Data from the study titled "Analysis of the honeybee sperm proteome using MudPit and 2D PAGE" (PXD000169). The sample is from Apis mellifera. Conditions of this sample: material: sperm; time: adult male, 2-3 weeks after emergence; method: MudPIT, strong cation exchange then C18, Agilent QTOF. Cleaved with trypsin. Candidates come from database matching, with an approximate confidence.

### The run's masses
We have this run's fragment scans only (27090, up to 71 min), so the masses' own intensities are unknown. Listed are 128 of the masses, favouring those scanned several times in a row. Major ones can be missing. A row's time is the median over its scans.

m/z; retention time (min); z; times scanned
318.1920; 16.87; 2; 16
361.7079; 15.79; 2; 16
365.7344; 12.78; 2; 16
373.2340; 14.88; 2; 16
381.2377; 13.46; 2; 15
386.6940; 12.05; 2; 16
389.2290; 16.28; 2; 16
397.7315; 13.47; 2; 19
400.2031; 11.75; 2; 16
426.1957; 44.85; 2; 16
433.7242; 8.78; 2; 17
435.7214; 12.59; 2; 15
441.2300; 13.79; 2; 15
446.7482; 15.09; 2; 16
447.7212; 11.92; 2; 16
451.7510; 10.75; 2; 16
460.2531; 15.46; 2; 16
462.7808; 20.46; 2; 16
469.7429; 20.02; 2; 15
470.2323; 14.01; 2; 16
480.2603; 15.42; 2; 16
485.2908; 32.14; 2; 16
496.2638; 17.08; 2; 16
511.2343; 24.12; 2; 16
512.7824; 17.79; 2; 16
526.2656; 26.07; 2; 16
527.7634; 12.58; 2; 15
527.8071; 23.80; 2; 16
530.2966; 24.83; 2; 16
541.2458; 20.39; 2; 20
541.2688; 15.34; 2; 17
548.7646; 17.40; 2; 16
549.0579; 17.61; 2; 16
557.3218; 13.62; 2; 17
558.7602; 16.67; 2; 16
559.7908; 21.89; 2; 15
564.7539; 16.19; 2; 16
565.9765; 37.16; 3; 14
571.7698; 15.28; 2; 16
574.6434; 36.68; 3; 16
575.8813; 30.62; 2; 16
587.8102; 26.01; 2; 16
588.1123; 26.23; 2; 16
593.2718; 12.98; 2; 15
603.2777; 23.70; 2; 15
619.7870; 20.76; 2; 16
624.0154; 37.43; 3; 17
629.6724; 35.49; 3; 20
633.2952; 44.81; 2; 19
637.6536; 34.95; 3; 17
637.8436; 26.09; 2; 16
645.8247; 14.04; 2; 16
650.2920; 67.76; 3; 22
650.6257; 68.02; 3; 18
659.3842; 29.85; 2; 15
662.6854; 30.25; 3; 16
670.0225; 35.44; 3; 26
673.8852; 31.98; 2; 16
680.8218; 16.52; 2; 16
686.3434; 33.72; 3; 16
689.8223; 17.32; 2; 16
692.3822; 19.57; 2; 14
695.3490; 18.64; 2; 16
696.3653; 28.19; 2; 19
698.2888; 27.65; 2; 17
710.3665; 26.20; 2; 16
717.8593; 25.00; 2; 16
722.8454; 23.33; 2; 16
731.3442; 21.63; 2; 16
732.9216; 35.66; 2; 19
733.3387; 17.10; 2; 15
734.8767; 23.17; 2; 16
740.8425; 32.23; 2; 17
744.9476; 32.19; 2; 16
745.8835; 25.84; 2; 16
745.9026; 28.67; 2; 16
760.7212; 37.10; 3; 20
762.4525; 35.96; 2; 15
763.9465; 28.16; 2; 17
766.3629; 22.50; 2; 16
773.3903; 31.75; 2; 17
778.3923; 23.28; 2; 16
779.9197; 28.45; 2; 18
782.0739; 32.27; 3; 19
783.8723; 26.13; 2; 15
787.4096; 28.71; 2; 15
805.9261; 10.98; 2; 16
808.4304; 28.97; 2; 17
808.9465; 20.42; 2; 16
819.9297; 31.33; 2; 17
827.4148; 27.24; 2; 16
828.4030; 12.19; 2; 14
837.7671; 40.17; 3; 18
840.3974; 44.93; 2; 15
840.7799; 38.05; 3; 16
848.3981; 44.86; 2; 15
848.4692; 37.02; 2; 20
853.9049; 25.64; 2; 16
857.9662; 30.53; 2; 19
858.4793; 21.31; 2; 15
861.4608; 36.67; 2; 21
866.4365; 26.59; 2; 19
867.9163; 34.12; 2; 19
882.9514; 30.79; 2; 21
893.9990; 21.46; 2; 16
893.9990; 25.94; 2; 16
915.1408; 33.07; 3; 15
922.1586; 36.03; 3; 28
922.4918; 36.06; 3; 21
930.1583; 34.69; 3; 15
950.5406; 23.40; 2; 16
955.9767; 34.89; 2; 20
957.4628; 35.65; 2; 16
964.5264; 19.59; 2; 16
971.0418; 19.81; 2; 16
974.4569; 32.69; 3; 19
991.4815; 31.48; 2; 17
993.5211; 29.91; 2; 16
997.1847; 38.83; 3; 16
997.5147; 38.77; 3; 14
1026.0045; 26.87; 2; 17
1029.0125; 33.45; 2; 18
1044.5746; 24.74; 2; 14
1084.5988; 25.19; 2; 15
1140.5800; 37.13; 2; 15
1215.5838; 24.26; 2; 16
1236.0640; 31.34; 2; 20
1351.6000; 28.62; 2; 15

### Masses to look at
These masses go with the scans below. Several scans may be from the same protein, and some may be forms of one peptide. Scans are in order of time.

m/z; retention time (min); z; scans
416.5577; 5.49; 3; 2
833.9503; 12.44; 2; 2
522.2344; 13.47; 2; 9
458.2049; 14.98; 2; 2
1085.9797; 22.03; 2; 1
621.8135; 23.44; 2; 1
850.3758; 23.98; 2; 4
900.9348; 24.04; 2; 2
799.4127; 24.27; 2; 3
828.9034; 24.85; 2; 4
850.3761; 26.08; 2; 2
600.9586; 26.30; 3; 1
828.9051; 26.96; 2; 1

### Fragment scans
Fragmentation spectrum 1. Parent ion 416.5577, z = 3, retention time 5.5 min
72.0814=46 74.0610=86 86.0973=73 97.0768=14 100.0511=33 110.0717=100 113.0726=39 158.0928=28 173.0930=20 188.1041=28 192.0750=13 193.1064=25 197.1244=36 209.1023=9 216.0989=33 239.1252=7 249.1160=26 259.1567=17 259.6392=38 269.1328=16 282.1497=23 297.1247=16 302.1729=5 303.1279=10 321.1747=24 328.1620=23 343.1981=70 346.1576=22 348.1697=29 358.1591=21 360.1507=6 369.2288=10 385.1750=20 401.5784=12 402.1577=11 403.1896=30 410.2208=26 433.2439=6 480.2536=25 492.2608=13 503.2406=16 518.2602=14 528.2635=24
Candidate: AHHTVLATGGAGR [weak]
Protein: Succinate dehydrogenase [ubiquinone] flavoprotein subunit, mitochondrial (408734, A0A7M7M0E1), if the peptide is right
Assignments: y6 (518.2602) | y6++ (259.6392) | b2 (209.1023) | b3 (346.1576) | y1-NH3 (158.0928) | y8-NH3++ (343.1981) | b3-H2O (328.1620) | b5-H2O (528.2635) | b6-H2O++ (321.1747) | internal-AT (173.0930) | internal-TGG (216.0989) | Imm-V (72.0814) | Imm-T (74.0610) | Imm-L/I (86.0973) | Imm-H (110.0717)

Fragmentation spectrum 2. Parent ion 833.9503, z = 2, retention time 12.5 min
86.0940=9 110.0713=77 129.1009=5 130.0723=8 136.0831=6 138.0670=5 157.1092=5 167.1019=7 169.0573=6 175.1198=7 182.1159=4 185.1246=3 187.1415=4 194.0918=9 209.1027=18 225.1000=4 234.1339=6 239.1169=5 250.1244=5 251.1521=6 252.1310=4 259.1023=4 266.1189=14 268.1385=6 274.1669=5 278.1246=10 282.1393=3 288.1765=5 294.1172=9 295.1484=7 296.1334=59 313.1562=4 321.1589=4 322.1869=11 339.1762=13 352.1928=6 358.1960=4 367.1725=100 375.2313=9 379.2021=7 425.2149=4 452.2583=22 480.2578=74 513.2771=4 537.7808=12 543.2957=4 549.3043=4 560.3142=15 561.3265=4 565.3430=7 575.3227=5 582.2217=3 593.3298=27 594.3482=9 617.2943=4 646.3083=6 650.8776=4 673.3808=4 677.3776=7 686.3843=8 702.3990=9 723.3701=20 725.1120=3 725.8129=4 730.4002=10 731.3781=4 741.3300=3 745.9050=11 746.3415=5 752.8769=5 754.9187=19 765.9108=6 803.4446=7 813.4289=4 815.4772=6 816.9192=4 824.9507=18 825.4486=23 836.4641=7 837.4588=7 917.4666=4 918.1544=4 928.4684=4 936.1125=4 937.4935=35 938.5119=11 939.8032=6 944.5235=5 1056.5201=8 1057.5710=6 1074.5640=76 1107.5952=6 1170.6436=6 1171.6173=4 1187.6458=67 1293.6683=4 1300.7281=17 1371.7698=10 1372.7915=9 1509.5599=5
Candidate: TGHAILHTLYGQSLR [very strong]
Protein: Succinate dehydrogenase [ubiquinone] flavoprotein subunit, mitochondrial (408734, A0A7M7M0E1)
Assignments: y1 (175.1198) | y3 (375.2313) | y5 (560.3142) | y6 (723.3701) | y7 (836.4641) | y8 (937.4935) | y9 (1074.5640) | y9++ (537.7808) | y10 (1187.6458) | y11 (1300.7281) | y11++ (650.8776) | y12 (1371.7698) | y12++ (686.3843) | y13++ (754.9187) | b3 (296.1334) | b4 (367.1725) | b5 (480.2578) | b6 (593.3298) | b7 (730.4002) | b9 (944.5235) | b10 (1107.5952) | y1-H2O (157.1092) | y3-NH3 (358.1960) | y5-NH3 (543.2957) | y9-H2O (1056.5201) | y9-NH3 (1057.5710) | y10-NH3 (1170.6436) | y12-H2O++ (677.3776) | y13-H2O++ (745.9050) | b3-H2O (278.1246) | b6-H2O (575.3227) | b8-H2O (813.4289) | a3 (268.1385) | a4 (339.1762) | a5 (452.2583) | a6 (565.3430) | a7 (702.3990) | precursor-H2O++ (824.9507) | precursor-NH3++ (825.4486) | internal-AI (185.1246) | internal-HA (209.1027) | internal-HT (239.1169) | internal-LH (251.1521) | internal-GHA (266.1189) | internal-HAI (322.1869) | internal-LHT (352.1928) | internal-GHAI (379.2021) | Imm-L/I (86.0940) | Imm-H (110.0713) | y5 iso1 (561.3265) | y7 iso1 (837.4588) | y8 iso1 (938.5119) | y12 iso1 (1372.7915)

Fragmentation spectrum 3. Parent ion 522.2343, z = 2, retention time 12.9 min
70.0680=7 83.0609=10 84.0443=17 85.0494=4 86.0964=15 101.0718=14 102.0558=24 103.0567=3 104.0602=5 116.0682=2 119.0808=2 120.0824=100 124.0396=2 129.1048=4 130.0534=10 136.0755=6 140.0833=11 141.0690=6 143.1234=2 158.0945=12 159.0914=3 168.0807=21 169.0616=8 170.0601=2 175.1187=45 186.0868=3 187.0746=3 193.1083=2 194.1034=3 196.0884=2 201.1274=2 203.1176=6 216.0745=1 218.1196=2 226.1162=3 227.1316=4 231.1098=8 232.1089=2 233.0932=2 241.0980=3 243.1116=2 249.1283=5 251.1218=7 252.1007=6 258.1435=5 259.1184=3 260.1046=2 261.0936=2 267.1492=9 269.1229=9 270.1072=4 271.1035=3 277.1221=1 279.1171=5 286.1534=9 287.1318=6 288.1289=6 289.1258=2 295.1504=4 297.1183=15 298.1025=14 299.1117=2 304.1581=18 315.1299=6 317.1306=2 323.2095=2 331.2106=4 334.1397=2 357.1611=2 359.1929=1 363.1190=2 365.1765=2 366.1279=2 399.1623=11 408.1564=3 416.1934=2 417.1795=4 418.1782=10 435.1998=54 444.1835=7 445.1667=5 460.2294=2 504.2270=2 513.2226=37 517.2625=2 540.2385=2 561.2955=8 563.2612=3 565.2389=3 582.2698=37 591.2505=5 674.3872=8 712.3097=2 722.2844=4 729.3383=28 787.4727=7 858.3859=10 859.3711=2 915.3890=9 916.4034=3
Candidate: QGEFFMER [very strong]
Protein: Succinate dehydrogenase [ubiquinone] flavoprotein subunit, mitochondrial (408734, A0A7M7M0E1)
Assignments: y1 (175.1187) | y2 (304.1581) | y3 (435.1998) | y4 (582.2698) | y5 (729.3383) | y5++ (365.1765) | y6 (858.3859) | y7 (915.3890) | b2 (186.0868) | b3 (315.1299) | y2-H2O (286.1534) | y3-NH3 (418.1782) | y4-NH3 (565.2389) | y5-NH3 (712.3097) | b2-NH3 (169.0616) | b3-H2O (297.1183) | b3-NH3 (298.1025) | b4-H2O (444.1835) | b4-NH3 (445.1667) | b5-H2O (591.2505) | b6-H2O (722.2844) | a1 (101.0718) | a2 (158.0945) | a3 (287.1318) | precursor-H2O++ (513.2226) | internal-GE (187.0746) | internal-ME-CO (233.0932) | internal-FM-CO (251.1218) | internal-ME (261.0936) | internal-EF (277.1221) | internal-FM (279.1171) | internal-GEF (334.1397) | internal-FME (408.1564) | Imm-E-H2O (84.0443) | Imm-E (102.0558) | Imm-F (120.0824) | Imm-E-H2O iso1 (85.0494) | Imm-E iso1 (103.0567) | y7 iso1 (916.4034)

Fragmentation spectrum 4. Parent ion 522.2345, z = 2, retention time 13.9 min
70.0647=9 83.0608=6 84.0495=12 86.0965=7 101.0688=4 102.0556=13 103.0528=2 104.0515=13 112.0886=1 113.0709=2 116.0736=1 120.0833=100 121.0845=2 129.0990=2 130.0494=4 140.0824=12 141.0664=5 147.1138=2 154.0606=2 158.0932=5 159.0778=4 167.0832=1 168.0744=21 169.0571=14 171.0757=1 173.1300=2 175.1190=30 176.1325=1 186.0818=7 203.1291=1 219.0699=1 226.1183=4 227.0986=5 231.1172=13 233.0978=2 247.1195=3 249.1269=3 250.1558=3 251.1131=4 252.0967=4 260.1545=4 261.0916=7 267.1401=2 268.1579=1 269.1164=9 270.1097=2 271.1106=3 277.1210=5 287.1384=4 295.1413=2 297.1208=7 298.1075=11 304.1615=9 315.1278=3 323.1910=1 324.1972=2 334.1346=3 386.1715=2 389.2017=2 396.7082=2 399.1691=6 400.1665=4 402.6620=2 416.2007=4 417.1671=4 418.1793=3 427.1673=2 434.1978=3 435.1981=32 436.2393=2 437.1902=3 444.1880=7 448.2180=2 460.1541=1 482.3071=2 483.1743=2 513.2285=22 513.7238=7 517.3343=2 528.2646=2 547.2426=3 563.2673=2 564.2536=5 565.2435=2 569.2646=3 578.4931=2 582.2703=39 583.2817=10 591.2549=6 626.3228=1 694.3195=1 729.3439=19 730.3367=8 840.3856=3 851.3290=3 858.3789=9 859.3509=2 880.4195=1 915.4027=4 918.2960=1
The same precursor as scan 3. Recurring here: that scan's b3, y1, y2, y3, y4, y5, y6 and y7.
Candidate: QGEFFMER [very strong]
Protein: Succinate dehydrogenase [ubiquinone] flavoprotein subunit, mitochondrial (408734, A0A7M7M0E1)
Assignments: y1 (175.1190) | y2 (304.1615) | y3 (435.1981) | y4 (582.2703) | y5 (729.3439) | y6 (858.3789) | y7 (915.4027) | b3 (315.1278) | y3-NH3 (418.1793) | y4-H2O (564.2536) | y4-NH3 (565.2435) | y6-H2O (840.3856) | b2-H2O (168.0744) | b2-NH3 (169.0571) | b3-H2O (297.1208) | b3-NH3 (298.1075) | b4-H2O (444.1880) | b5-H2O (591.2549) | b7-H2O (851.3290) | a1 (101.0688) | a2 (158.0932) | a3 (287.1384) | precursor-H2O++ (513.2285) | precursor-NH3++ (513.7238) | internal-ME-CO (233.0978) | internal-EF-CO (249.1269) | internal-ME (261.0916) | internal-EF (277.1210) | internal-FF (295.1413) | internal-GEF (334.1346) | Imm-E (102.0556) | Imm-M (104.0515) | Imm-R-NH3 (112.0886) | Imm-F (120.0833) | Imm-F iso1 (121.0845) | y4 iso1 (583.2817) | y5 iso1 (730.3367)

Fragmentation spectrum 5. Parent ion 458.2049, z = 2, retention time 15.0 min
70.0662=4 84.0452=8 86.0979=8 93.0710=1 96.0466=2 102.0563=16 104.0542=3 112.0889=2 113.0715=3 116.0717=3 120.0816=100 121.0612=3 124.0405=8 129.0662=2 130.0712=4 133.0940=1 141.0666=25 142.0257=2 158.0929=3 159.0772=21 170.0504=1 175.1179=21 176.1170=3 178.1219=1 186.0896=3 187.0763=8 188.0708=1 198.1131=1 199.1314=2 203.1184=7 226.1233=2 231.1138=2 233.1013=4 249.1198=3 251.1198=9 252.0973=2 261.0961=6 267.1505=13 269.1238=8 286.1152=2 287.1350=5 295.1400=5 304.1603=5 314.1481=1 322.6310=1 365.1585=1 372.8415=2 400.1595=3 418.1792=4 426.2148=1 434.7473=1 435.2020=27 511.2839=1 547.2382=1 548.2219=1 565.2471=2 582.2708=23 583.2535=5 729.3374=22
Relative to scan 3, this peptide measures about 128.06 Da lighter. Recurring here: that scan's y1, y2, y3, y4 and y5.
Candidate: GEFFMER [very strong]
Protein: Succinate dehydrogenase [ubiquinone] flavoprotein subunit, mitochondrial (408734, A0A7M7M0E1)
Assignments: y1 (175.1179) | y2 (304.1603) | y3 (435.2020) | y4 (582.2708) | y5 (729.3374) | y1-NH3 (158.0929) | y2-NH3 (287.1350) | y3-NH3 (418.1792) | y4-NH3 (565.2471) | a2 (159.0772) | internal-FF-CO (267.1505) | internal-FF (295.1400) | Imm-E-H2O (84.0452) | Imm-E (102.0563) | Imm-M (104.0542) | Imm-R-NH3 (112.0889) | Imm-F (120.0816)

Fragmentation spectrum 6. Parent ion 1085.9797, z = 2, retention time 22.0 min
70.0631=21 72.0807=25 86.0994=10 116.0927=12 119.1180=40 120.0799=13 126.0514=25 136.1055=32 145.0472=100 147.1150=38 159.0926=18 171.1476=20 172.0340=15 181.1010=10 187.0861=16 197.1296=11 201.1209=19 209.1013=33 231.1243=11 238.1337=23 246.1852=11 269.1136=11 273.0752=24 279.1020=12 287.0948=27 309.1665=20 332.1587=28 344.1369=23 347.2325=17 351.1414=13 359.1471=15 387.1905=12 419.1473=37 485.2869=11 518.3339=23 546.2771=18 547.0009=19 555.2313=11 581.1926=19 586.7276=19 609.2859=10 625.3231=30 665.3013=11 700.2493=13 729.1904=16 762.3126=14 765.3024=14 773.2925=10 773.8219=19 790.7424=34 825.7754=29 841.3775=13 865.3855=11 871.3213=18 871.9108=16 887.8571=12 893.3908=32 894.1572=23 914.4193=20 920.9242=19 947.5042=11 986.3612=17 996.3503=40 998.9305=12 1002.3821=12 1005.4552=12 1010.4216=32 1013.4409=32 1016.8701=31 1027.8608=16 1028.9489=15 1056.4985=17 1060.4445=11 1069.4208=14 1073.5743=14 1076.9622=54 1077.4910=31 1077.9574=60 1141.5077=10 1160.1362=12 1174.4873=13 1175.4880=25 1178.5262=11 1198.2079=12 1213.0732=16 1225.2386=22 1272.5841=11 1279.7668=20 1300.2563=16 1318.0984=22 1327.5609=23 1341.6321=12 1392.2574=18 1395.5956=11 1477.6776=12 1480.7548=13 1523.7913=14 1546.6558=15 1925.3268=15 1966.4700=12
Candidate: NNDKDDNWLYHMYDTVK [very strong]
Protein: Succinate dehydrogenase [ubiquinone] flavoprotein subunit, mitochondrial (408734, A0A7M7M0E1)
Assignments: y1 (147.1150) | y2 (246.1852) | y3 (347.2325) | y5 (625.3231) | y7 (893.3908) | y8 (1056.4985) | y14++ (914.4193) | y16++ (1028.9489) | b8 (1002.3821) | b12 (1546.6558) | b12++ (773.8219) | y13-H2O++ (841.3775) | b12-NH3++ (765.3024) | precursor-H2O++ (1076.9622) | precursor-NH3++ (1077.4910) | Imm-V (72.0807) | Imm-L/I (86.0994) | Imm-W (159.0926)

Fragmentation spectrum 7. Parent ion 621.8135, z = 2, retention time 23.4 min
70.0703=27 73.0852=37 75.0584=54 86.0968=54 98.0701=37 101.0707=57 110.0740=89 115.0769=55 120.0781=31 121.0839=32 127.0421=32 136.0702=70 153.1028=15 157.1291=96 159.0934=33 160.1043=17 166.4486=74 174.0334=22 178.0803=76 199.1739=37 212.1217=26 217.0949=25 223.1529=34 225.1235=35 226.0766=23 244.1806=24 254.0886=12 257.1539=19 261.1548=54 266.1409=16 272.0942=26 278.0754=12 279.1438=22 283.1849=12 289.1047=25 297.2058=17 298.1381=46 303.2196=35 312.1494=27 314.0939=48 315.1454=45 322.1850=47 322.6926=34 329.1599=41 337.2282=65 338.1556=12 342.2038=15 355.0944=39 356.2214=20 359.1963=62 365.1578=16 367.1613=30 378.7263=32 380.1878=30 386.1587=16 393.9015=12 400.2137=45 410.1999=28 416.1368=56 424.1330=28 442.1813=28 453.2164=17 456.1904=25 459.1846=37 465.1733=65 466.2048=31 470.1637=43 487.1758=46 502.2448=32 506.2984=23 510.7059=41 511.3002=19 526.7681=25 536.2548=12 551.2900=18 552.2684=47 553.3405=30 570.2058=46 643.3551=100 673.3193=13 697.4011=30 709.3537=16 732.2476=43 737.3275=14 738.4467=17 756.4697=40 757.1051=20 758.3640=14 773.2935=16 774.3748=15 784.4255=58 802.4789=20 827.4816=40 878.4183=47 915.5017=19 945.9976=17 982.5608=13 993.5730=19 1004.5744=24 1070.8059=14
Candidate: GDQDAIHFLAR [moderate]
Protein: Succinate dehydrogenase [ubiquinone] flavoprotein subunit, mitochondrial (408734, A0A7M7M0E1), if the peptide is right
Assignments: y4 (506.2984) | y5 (643.3551) | y5++ (322.1850) | y6++ (378.7263) | y7 (827.4816) | b4 (416.1368) | b5 (487.1758) | b7 (737.3275) | y3-NH3 (342.2038) | a5 (459.1846) | Imm-L/I (86.0968) | Imm-Q (101.0707) | Imm-F (120.0781) | y5++ iso1 (322.6926)

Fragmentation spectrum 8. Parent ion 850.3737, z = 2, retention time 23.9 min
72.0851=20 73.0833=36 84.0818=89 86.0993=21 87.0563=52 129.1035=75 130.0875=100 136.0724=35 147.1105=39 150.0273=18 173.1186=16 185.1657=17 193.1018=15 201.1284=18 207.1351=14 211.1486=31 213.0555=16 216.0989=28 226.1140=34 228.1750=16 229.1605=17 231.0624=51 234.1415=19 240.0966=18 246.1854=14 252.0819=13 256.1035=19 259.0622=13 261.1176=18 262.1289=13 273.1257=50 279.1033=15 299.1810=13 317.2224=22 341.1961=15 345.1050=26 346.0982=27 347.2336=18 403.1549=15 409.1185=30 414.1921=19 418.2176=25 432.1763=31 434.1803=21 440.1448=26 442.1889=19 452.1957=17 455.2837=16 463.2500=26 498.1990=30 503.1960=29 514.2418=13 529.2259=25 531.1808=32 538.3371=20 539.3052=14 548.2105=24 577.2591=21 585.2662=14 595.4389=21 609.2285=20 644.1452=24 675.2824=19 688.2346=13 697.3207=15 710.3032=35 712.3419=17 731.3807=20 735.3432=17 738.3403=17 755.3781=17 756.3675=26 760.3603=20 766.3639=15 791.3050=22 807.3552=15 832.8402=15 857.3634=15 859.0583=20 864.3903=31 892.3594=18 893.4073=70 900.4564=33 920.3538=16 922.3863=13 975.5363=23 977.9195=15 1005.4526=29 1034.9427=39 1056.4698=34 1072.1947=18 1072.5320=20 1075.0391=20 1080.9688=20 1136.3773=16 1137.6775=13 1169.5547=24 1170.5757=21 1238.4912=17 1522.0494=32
Against scan 6, the neutral mass is about 471.21 Da lighter. Shared peaks include that scan's y1, y2, y3 and y7. Shifted by that mass: that scan's b8 to 531.1808 (b4 here).
Candidate: DDNWLYHMYDTVK [very strong]
Protein: Succinate dehydrogenase [ubiquinone] flavoprotein subunit, mitochondrial (408734, A0A7M7M0E1)
Assignments: y1 (147.1105) | y2 (246.1854) | y3 (347.2336) | y6 (756.3675) | y7 (893.4073) | y8 (1056.4698) | y9 (1169.5547) | y9++ (585.2662) | y11++ (735.3432) | b2 (231.0624) | b3 (345.1050) | b4 (531.1808) | b6 (807.3552) | b9 (1238.4912) | y1-H2O (129.1035) | y1-NH3 (130.0875) | y2-NH3 (229.1605) | y6-H2O (738.3403) | b2-H2O (213.0555) | b8-H2O++ (529.2259) | Imm-K-NH3 (84.0818) | Imm-L/I (86.0993) | Imm-N (87.0563) | y9 iso1 (1170.5757)

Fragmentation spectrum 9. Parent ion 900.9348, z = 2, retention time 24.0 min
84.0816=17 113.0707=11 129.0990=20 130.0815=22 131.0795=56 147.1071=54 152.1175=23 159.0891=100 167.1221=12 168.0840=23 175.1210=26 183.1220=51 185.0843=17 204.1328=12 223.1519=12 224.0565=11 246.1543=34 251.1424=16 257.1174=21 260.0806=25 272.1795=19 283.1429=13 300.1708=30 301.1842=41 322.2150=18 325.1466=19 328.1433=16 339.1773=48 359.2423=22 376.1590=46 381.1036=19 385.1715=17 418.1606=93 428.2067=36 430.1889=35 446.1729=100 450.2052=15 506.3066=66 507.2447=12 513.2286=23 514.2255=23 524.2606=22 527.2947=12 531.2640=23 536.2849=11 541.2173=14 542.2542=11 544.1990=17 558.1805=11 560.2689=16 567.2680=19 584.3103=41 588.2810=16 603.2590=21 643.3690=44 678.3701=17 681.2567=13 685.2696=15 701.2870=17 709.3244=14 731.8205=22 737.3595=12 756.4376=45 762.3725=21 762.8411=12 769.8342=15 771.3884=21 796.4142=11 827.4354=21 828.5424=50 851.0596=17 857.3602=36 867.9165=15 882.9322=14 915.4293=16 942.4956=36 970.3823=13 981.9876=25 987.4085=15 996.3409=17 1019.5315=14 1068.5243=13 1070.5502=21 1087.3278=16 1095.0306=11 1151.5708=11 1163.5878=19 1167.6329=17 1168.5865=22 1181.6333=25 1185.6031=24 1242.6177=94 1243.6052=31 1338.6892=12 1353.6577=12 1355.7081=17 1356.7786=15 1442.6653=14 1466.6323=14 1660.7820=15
Candidate: GSDWLGDQDAIHFLAR [very strong]
Protein: Succinate dehydrogenase [ubiquinone] flavoprotein subunit, mitochondrial (408734, A0A7M7M0E1)
Assignments: y1 (175.1210) | y2 (246.1543) | y3 (359.2423) | y4 (506.3066) | y5 (643.3690) | y6 (756.4376) | y8 (942.4956) | y9 (1070.5502) | y10 (1185.6031) | y11 (1242.6177) | y12 (1355.7081) | y12++ (678.3701) | y13++ (771.3884) | b3 (260.0806) | b4 (446.1729) | b13 (1442.6653) | y9-NH3++ (527.2947) | y10-H2O (1167.6329) | y10-NH3 (1168.5865) | y10-H2O++ (584.3103) | y12-NH3 (1338.6892) | y13-H2O++ (762.3725) | b14-NH3++ (769.8342) | internal-QDAI (428.2067) | Imm-W (159.0891) | y11 iso1 (1243.6052)

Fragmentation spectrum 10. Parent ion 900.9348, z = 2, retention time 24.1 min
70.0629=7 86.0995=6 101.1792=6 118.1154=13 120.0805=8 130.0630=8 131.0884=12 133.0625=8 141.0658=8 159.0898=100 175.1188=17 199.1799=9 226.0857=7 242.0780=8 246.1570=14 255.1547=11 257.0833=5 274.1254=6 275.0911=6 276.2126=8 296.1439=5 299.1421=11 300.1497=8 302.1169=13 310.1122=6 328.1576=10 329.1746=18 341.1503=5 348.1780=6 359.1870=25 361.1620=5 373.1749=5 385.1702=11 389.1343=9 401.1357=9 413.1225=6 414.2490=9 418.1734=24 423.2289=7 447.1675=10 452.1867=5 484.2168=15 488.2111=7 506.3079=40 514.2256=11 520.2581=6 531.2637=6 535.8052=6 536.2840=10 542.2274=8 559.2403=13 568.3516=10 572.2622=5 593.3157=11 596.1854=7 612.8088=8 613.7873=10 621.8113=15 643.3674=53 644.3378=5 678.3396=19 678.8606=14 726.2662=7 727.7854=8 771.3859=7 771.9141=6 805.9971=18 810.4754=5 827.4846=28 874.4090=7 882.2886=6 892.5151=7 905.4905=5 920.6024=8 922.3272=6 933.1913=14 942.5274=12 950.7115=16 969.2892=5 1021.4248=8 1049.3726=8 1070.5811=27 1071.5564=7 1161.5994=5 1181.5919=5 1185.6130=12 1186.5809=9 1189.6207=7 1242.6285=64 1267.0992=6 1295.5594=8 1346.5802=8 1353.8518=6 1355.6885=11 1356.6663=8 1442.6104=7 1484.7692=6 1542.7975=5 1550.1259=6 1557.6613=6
The same precursor as scan 9 and at about the same time. Recurring here: scan 9's y1, y2, y4, y5, y10, y11, y12 and y13++.
Candidate: GSDWLGDQDAIHFLAR [very strong]
Protein: Succinate dehydrogenase [ubiquinone] flavoprotein subunit, mitochondrial (408734, A0A7M7M0E1)
Assignments: y1 (175.1188) | y2 (246.1570) | y4 (506.3079) | y5 (643.3674) | y7 (827.4846) | y8 (942.5274) | y9 (1070.5811) | y9++ (535.8052) | y10 (1185.6130) | y10++ (593.3157) | y11 (1242.6285) | y11++ (621.8113) | y12 (1355.6885) | y12++ (678.3396) | y13++ (771.3859) | b5 (559.2403) | b12 (1295.5594) | b13 (1442.6104) | y7-NH3 (810.4754) | y11-H2O++ (612.8088) | b3-H2O (242.0780) | a5 (531.2637) | internal-DAI (300.1497) | internal-DW (302.1169) | Imm-F (120.0805) | Imm-W (159.0898)

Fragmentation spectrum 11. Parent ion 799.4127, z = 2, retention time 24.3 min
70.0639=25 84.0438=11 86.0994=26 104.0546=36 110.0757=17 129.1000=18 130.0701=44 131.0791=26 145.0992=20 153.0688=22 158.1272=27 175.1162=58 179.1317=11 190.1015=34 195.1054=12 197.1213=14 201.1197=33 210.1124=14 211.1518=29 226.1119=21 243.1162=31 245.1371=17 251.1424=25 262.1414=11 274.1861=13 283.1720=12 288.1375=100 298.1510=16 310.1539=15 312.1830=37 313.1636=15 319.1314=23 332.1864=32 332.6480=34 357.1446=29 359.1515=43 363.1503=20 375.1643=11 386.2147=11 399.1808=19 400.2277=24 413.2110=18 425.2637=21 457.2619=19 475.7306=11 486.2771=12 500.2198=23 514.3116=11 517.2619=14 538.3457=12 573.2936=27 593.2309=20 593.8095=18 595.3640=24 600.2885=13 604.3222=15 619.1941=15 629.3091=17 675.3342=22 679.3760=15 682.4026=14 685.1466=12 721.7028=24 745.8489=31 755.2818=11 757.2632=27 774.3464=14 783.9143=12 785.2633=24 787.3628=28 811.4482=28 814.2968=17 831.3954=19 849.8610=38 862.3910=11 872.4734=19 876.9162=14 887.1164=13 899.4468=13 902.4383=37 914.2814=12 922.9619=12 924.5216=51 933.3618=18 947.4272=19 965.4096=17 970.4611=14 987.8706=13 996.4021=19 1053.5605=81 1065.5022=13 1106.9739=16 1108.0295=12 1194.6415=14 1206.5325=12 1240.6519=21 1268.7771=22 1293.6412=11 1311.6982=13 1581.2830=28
Candidate: GVMAWELESGLLHR [very strong]
Protein: Succinate dehydrogenase [ubiquinone] flavoprotein subunit, mitochondrial (408734, A0A7M7M0E1)
Assignments: y1 (175.1162) | y2 (312.1830) | y3 (425.2637) | y4 (538.3457) | y5 (595.3640) | y6 (682.4026) | y7 (811.4482) | y8 (924.5216) | y9 (1053.5605) | b3 (288.1375) | b7 (787.3628) | y11-NH3 (1293.6412) | a2 (129.1000) | Imm-E-H2O (84.0438) | Imm-M (104.0546)

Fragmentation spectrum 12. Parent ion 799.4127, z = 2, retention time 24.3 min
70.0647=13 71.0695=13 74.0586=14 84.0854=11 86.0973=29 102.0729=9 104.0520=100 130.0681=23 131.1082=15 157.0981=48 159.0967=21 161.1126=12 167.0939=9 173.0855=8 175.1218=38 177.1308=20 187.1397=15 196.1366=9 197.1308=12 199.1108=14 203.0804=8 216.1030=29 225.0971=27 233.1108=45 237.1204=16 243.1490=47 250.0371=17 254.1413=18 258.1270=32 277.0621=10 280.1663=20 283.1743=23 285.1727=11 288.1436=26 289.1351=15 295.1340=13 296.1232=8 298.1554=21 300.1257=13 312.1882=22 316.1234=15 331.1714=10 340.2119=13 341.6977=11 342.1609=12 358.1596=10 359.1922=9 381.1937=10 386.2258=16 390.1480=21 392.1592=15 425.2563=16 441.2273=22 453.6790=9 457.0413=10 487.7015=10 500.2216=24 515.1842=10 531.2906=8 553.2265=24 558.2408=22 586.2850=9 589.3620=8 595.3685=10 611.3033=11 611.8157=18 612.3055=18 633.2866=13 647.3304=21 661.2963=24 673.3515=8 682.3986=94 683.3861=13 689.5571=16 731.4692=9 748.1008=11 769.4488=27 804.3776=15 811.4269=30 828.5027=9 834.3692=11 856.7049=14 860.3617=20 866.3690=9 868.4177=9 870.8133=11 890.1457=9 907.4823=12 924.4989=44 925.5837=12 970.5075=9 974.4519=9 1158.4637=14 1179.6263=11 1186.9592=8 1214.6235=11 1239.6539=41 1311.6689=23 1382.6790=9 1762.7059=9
The same precursor as scan 11 and at about the same time. The peaks in common include that scan's b3, y1, y2, y3, y5 and y6.
Candidate: GVMAWELESGLLHR [very strong]
Protein: Succinate dehydrogenase [ubiquinone] flavoprotein subunit, mitochondrial (408734, A0A7M7M0E1)
Assignments: y1 (175.1218) | y2 (312.1882) | y3 (425.2563) | y5 (595.3685) | y6 (682.3986) | y7 (811.4269) | y8 (924.4989) | y10 (1239.6539) | b2 (157.0981) | b3 (288.1436) | y8-NH3 (907.4823) | y10-H2O++ (611.3033) | y10-NH3++ (611.8157) | y11-NH3++ (647.3304) | Imm-L/I (86.0973) | Imm-M (104.0520)

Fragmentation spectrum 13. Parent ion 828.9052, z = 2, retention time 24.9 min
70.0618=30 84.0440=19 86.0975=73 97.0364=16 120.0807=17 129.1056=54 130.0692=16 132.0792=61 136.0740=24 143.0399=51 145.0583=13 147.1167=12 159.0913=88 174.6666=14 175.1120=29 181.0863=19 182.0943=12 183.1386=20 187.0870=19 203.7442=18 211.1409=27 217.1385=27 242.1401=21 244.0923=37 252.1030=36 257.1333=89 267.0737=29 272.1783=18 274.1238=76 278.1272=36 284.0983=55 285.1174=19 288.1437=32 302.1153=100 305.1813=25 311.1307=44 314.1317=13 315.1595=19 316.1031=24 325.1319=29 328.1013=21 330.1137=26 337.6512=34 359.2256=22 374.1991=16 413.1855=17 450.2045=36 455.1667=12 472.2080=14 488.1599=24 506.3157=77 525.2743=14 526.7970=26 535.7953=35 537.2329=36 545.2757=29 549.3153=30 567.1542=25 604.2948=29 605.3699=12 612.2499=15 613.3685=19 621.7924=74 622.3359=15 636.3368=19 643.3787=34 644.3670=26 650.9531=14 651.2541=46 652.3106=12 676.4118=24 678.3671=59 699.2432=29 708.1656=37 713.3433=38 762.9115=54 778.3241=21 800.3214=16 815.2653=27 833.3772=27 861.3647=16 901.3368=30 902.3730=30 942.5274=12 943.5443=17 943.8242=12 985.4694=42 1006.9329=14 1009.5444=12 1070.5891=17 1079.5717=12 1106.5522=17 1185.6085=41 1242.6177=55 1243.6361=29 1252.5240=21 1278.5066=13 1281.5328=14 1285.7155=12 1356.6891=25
Against scan 9, the neutral mass is about 144.06 Da lighter. Shared peaks include that scan's y4, y5, y10, y11 and y12++. Shifted by that mass: that scan's b4 to 302.1153 (b2 here).
Candidate: DWLGDQDAIHFLAR [very strong]
Protein: Succinate dehydrogenase [ubiquinone] flavoprotein subunit, mitochondrial (408734, A0A7M7M0E1)
Assignments: y1 (175.1120) | y4 (506.3157) | y5 (643.3787) | y8 (942.5274) | y9 (1070.5891) | y9++ (535.7953) | y10 (1185.6085) | y11 (1242.6177) | y11++ (621.7924) | y12++ (678.3671) | b2 (302.1153) | b4 (472.2080) | b8 (901.3368) | y9-H2O++ (526.7970) | y13-NH3++ (762.9115) | b2-H2O (284.0983) | b11-NH3 (1281.5328) | a2 (274.1238) | Imm-Q-NH3 (84.0440) | Imm-L/I (86.0975) | Imm-F (120.0807) | Imm-W (159.0913) | y11 iso1 (1243.6361)

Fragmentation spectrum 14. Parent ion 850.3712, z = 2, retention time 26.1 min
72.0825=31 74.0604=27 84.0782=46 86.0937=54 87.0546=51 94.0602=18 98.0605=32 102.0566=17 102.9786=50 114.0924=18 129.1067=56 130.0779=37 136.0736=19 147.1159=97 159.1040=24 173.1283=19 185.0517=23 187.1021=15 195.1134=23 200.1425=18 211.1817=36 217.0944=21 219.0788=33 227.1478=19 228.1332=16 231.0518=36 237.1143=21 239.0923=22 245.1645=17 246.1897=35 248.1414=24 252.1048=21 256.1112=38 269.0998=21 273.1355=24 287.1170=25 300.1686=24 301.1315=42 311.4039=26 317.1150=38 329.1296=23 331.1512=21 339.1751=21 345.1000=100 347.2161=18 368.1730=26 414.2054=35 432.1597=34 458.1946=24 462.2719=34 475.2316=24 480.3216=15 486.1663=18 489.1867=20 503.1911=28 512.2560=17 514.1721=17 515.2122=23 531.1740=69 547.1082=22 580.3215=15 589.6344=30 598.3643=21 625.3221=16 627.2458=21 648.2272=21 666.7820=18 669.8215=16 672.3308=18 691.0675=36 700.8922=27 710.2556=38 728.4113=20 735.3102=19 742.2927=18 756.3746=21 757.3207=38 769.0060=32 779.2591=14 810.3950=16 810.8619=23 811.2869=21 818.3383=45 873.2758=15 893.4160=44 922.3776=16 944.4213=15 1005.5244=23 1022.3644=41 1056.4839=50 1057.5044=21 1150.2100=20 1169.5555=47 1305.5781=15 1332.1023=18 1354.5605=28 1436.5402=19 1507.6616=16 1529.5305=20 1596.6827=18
Same precursor as scan 8, but 2 min later. Recurring here: that scan's b3, b4, y1, y2, y6, y7, y8 and y9.
Candidate: DDNWLYHMYDTVK [very strong]
Protein: Succinate dehydrogenase [ubiquinone] flavoprotein subunit, mitochondrial (408734, A0A7M7M0E1)
Assignments: y1 (147.1159) | y2 (246.1897) | y3 (347.2161) | y4 (462.2719) | y5 (625.3221) | y6 (756.3746) | y7 (893.4160) | y8 (1056.4839) | y9 (1169.5555) | b3 (345.1000) | b4 (531.1740) | b7 (944.4213) | y10-NH3++ (669.8215) | b4-NH3 (514.1721) | b5-NH3 (627.2458) | b11-H2O (1436.5402) | a3 (317.1150) | a4 (503.1911) | Imm-V (72.0825) | Imm-T (74.0604) | Imm-K-NH3 (84.0782) | Imm-L/I (86.0937) | Imm-N (87.0546) | Imm-Y (136.0736) | y8 iso1 (1057.5044)

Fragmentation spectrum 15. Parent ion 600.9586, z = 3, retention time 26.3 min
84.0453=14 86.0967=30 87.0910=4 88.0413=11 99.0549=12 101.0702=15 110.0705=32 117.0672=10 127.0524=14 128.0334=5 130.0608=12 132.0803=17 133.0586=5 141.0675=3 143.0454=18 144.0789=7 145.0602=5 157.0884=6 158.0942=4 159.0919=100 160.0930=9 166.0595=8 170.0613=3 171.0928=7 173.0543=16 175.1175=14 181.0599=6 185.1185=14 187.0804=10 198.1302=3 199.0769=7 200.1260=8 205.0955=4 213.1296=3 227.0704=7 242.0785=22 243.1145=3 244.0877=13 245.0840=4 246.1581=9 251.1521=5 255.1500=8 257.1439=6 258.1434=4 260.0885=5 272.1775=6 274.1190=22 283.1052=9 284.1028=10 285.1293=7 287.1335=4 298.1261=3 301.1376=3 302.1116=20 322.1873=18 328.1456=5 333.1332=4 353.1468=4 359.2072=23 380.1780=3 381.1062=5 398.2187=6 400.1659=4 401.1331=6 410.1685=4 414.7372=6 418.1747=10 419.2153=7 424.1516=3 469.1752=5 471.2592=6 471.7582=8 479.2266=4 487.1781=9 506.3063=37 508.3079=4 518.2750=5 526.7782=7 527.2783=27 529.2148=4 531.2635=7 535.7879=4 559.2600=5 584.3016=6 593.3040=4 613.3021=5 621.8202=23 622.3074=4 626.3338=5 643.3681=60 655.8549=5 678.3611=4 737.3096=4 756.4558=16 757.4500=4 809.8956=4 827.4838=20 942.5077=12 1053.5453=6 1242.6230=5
The same neutral mass as scan 9, at another charge, but 2 min later. Shared peaks include scan 9's b3, y1, y2, y4, y5, y8, y11 and y12++.
Candidate: GSDWLGDQDAIHFLAR [very strong]
Protein: Succinate dehydrogenase [ubiquinone] flavoprotein subunit, mitochondrial (408734, A0A7M7M0E1)
Assignments: y1 (175.1175) | y2 (246.1581) | y4 (506.3063) | y5 (643.3681) | y5++ (322.1873) | y6 (756.4558) | y7 (827.4838) | y8 (942.5077) | y8++ (471.7582) | y9++ (535.7879) | y10++ (593.3040) | y11 (1242.6230) | y11++ (621.8202) | y12++ (678.3611) | b2 (145.0602) | b3 (260.0885) | b5 (559.2600) | y1-NH3 (158.0942) | y5-NH3 (626.3338) | y9-NH3 (1053.5453) | y9-H2O++ (526.7782) | y9-NH3++ (527.2783) | y10-H2O++ (584.3016) | y11-NH3++ (613.3021) | b2-H2O (127.0524) | b3-H2O (242.0785) | a2 (117.0672) | a5 (531.2635) | internal-GD (173.0543) | internal-IH (251.1521) | internal-HF-CO (257.1439) | internal-DW-CO (274.1190) | internal-HF (285.1293) | internal-DW (302.1116) | internal-IHF (398.2187) | Imm-Q-NH3 (84.0453) | Imm-L/I (86.0967) | Imm-D (88.0413) | Imm-Q (101.0702) | Imm-H (110.0705) | Imm-W (159.0919) | Imm-W iso1 (160.0930) | y6 iso1 (757.4500)

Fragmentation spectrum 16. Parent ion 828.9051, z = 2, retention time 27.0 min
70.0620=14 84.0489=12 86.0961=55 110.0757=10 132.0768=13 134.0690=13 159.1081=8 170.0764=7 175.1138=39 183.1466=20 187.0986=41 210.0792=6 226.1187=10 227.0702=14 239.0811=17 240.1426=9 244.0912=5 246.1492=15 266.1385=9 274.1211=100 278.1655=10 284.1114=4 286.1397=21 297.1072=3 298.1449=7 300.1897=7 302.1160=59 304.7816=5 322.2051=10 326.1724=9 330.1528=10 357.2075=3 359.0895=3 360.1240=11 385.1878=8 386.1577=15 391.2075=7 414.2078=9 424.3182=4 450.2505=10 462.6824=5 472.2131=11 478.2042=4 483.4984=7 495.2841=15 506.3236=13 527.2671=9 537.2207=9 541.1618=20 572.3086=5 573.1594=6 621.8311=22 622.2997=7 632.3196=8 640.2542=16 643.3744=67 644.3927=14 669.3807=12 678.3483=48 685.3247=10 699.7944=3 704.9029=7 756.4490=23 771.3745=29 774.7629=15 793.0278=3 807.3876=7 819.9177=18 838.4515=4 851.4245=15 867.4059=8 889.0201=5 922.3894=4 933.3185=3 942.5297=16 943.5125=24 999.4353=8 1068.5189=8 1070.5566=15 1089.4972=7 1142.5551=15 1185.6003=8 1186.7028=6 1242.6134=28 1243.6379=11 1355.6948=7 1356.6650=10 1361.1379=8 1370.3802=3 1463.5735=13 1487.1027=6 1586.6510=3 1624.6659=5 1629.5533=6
The same precursor as scan 13, but 2 min later. Shared peaks include that scan's b2, b4, y1, y4, y5, y8, y10 and y11.
Candidate: DWLGDQDAIHFLAR [very strong]
Protein: Succinate dehydrogenase [ubiquinone] flavoprotein subunit, mitochondrial (408734, A0A7M7M0E1)
Assignments: y1 (175.1138) | y2 (246.1492) | y4 (506.3236) | y5 (643.3744) | y6 (756.4490) | y8 (942.5297) | y9 (1070.5566) | y10 (1185.6003) | y11 (1242.6134) | y11++ (621.8311) | y12 (1355.6948) | y12++ (678.3483) | y13++ (771.3745) | b2 (302.1160) | b4 (472.2131) | y9-NH3++ (527.2671) | b2-H2O (284.1114) | a2 (274.1211) | precursor-H2O++ (819.9177) | internal-DQ (244.0912) | internal-LGD (286.1397) | Imm-L/I (86.0961)

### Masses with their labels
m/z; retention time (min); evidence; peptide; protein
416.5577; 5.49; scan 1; AHHTVLATGGAGR (uncertain); Succinate dehydrogenase [ubiquinone] flavoprotein subunit, mitochondrial (A0A7M7M0E1), if the peptide is right
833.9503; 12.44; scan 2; TGHAILHTLYGQSLR; Succinate dehydrogenase [ubiquinone] flavoprotein subunit, mitochondrial (A0A7M7M0E1)
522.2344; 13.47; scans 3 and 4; QGEFFMER; Succinate dehydrogenase [ubiquinone] flavoprotein subunit, mitochondrial (A0A7M7M0E1)
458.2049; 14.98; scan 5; GEFFMER; Succinate dehydrogenase [ubiquinone] flavoprotein subunit, mitochondrial (A0A7M7M0E1)
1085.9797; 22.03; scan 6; NNDKDDNWLYHMYDTVK; Succinate dehydrogenase [ubiquinone] flavoprotein subunit, mitochondrial (A0A7M7M0E1)
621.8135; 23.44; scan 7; GDQDAIHFLAR (uncertain); Succinate dehydrogenase [ubiquinone] flavoprotein subunit, mitochondrial (A0A7M7M0E1), if the peptide is right
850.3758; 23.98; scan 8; DDNWLYHMYDTVK; Succinate dehydrogenase [ubiquinone] flavoprotein subunit, mitochondrial (A0A7M7M0E1)
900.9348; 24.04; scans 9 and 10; GSDWLGDQDAIHFLAR; Succinate dehydrogenase [ubiquinone] flavoprotein subunit, mitochondrial (A0A7M7M0E1)
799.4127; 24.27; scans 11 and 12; GVMAWELESGLLHR; Succinate dehydrogenase [ubiquinone] flavoprotein subunit, mitochondrial (A0A7M7M0E1)
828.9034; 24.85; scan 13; DWLGDQDAIHFLAR; Succinate dehydrogenase [ubiquinone] flavoprotein subunit, mitochondrial (A0A7M7M0E1)
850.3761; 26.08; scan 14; DDNWLYHMYDTVK; Succinate dehydrogenase [ubiquinone] flavoprotein subunit, mitochondrial (A0A7M7M0E1)
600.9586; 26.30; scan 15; GSDWLGDQDAIHFLAR; Succinate dehydrogenase [ubiquinone] flavoprotein subunit, mitochondrial (A0A7M7M0E1)
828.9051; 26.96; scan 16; DWLGDQDAIHFLAR; Succinate dehydrogenase [ubiquinone] flavoprotein subunit, mitochondrial (A0A7M7M0E1)

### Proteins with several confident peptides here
- Scans 2, 3, 4, 5, 6, 8, 9, 10, 11, 12, 13, 14, 15 and 16: 8 peptides of Succinate dehydrogenase [ubiquinone] flavoprotein subunit, mitochondrial (408734, A0A7M7M0E1). These scans cover residues 111-143, 195-209, 232-245 and 321-328 of its 663 residues. Scans 1 and 7 may belong here too.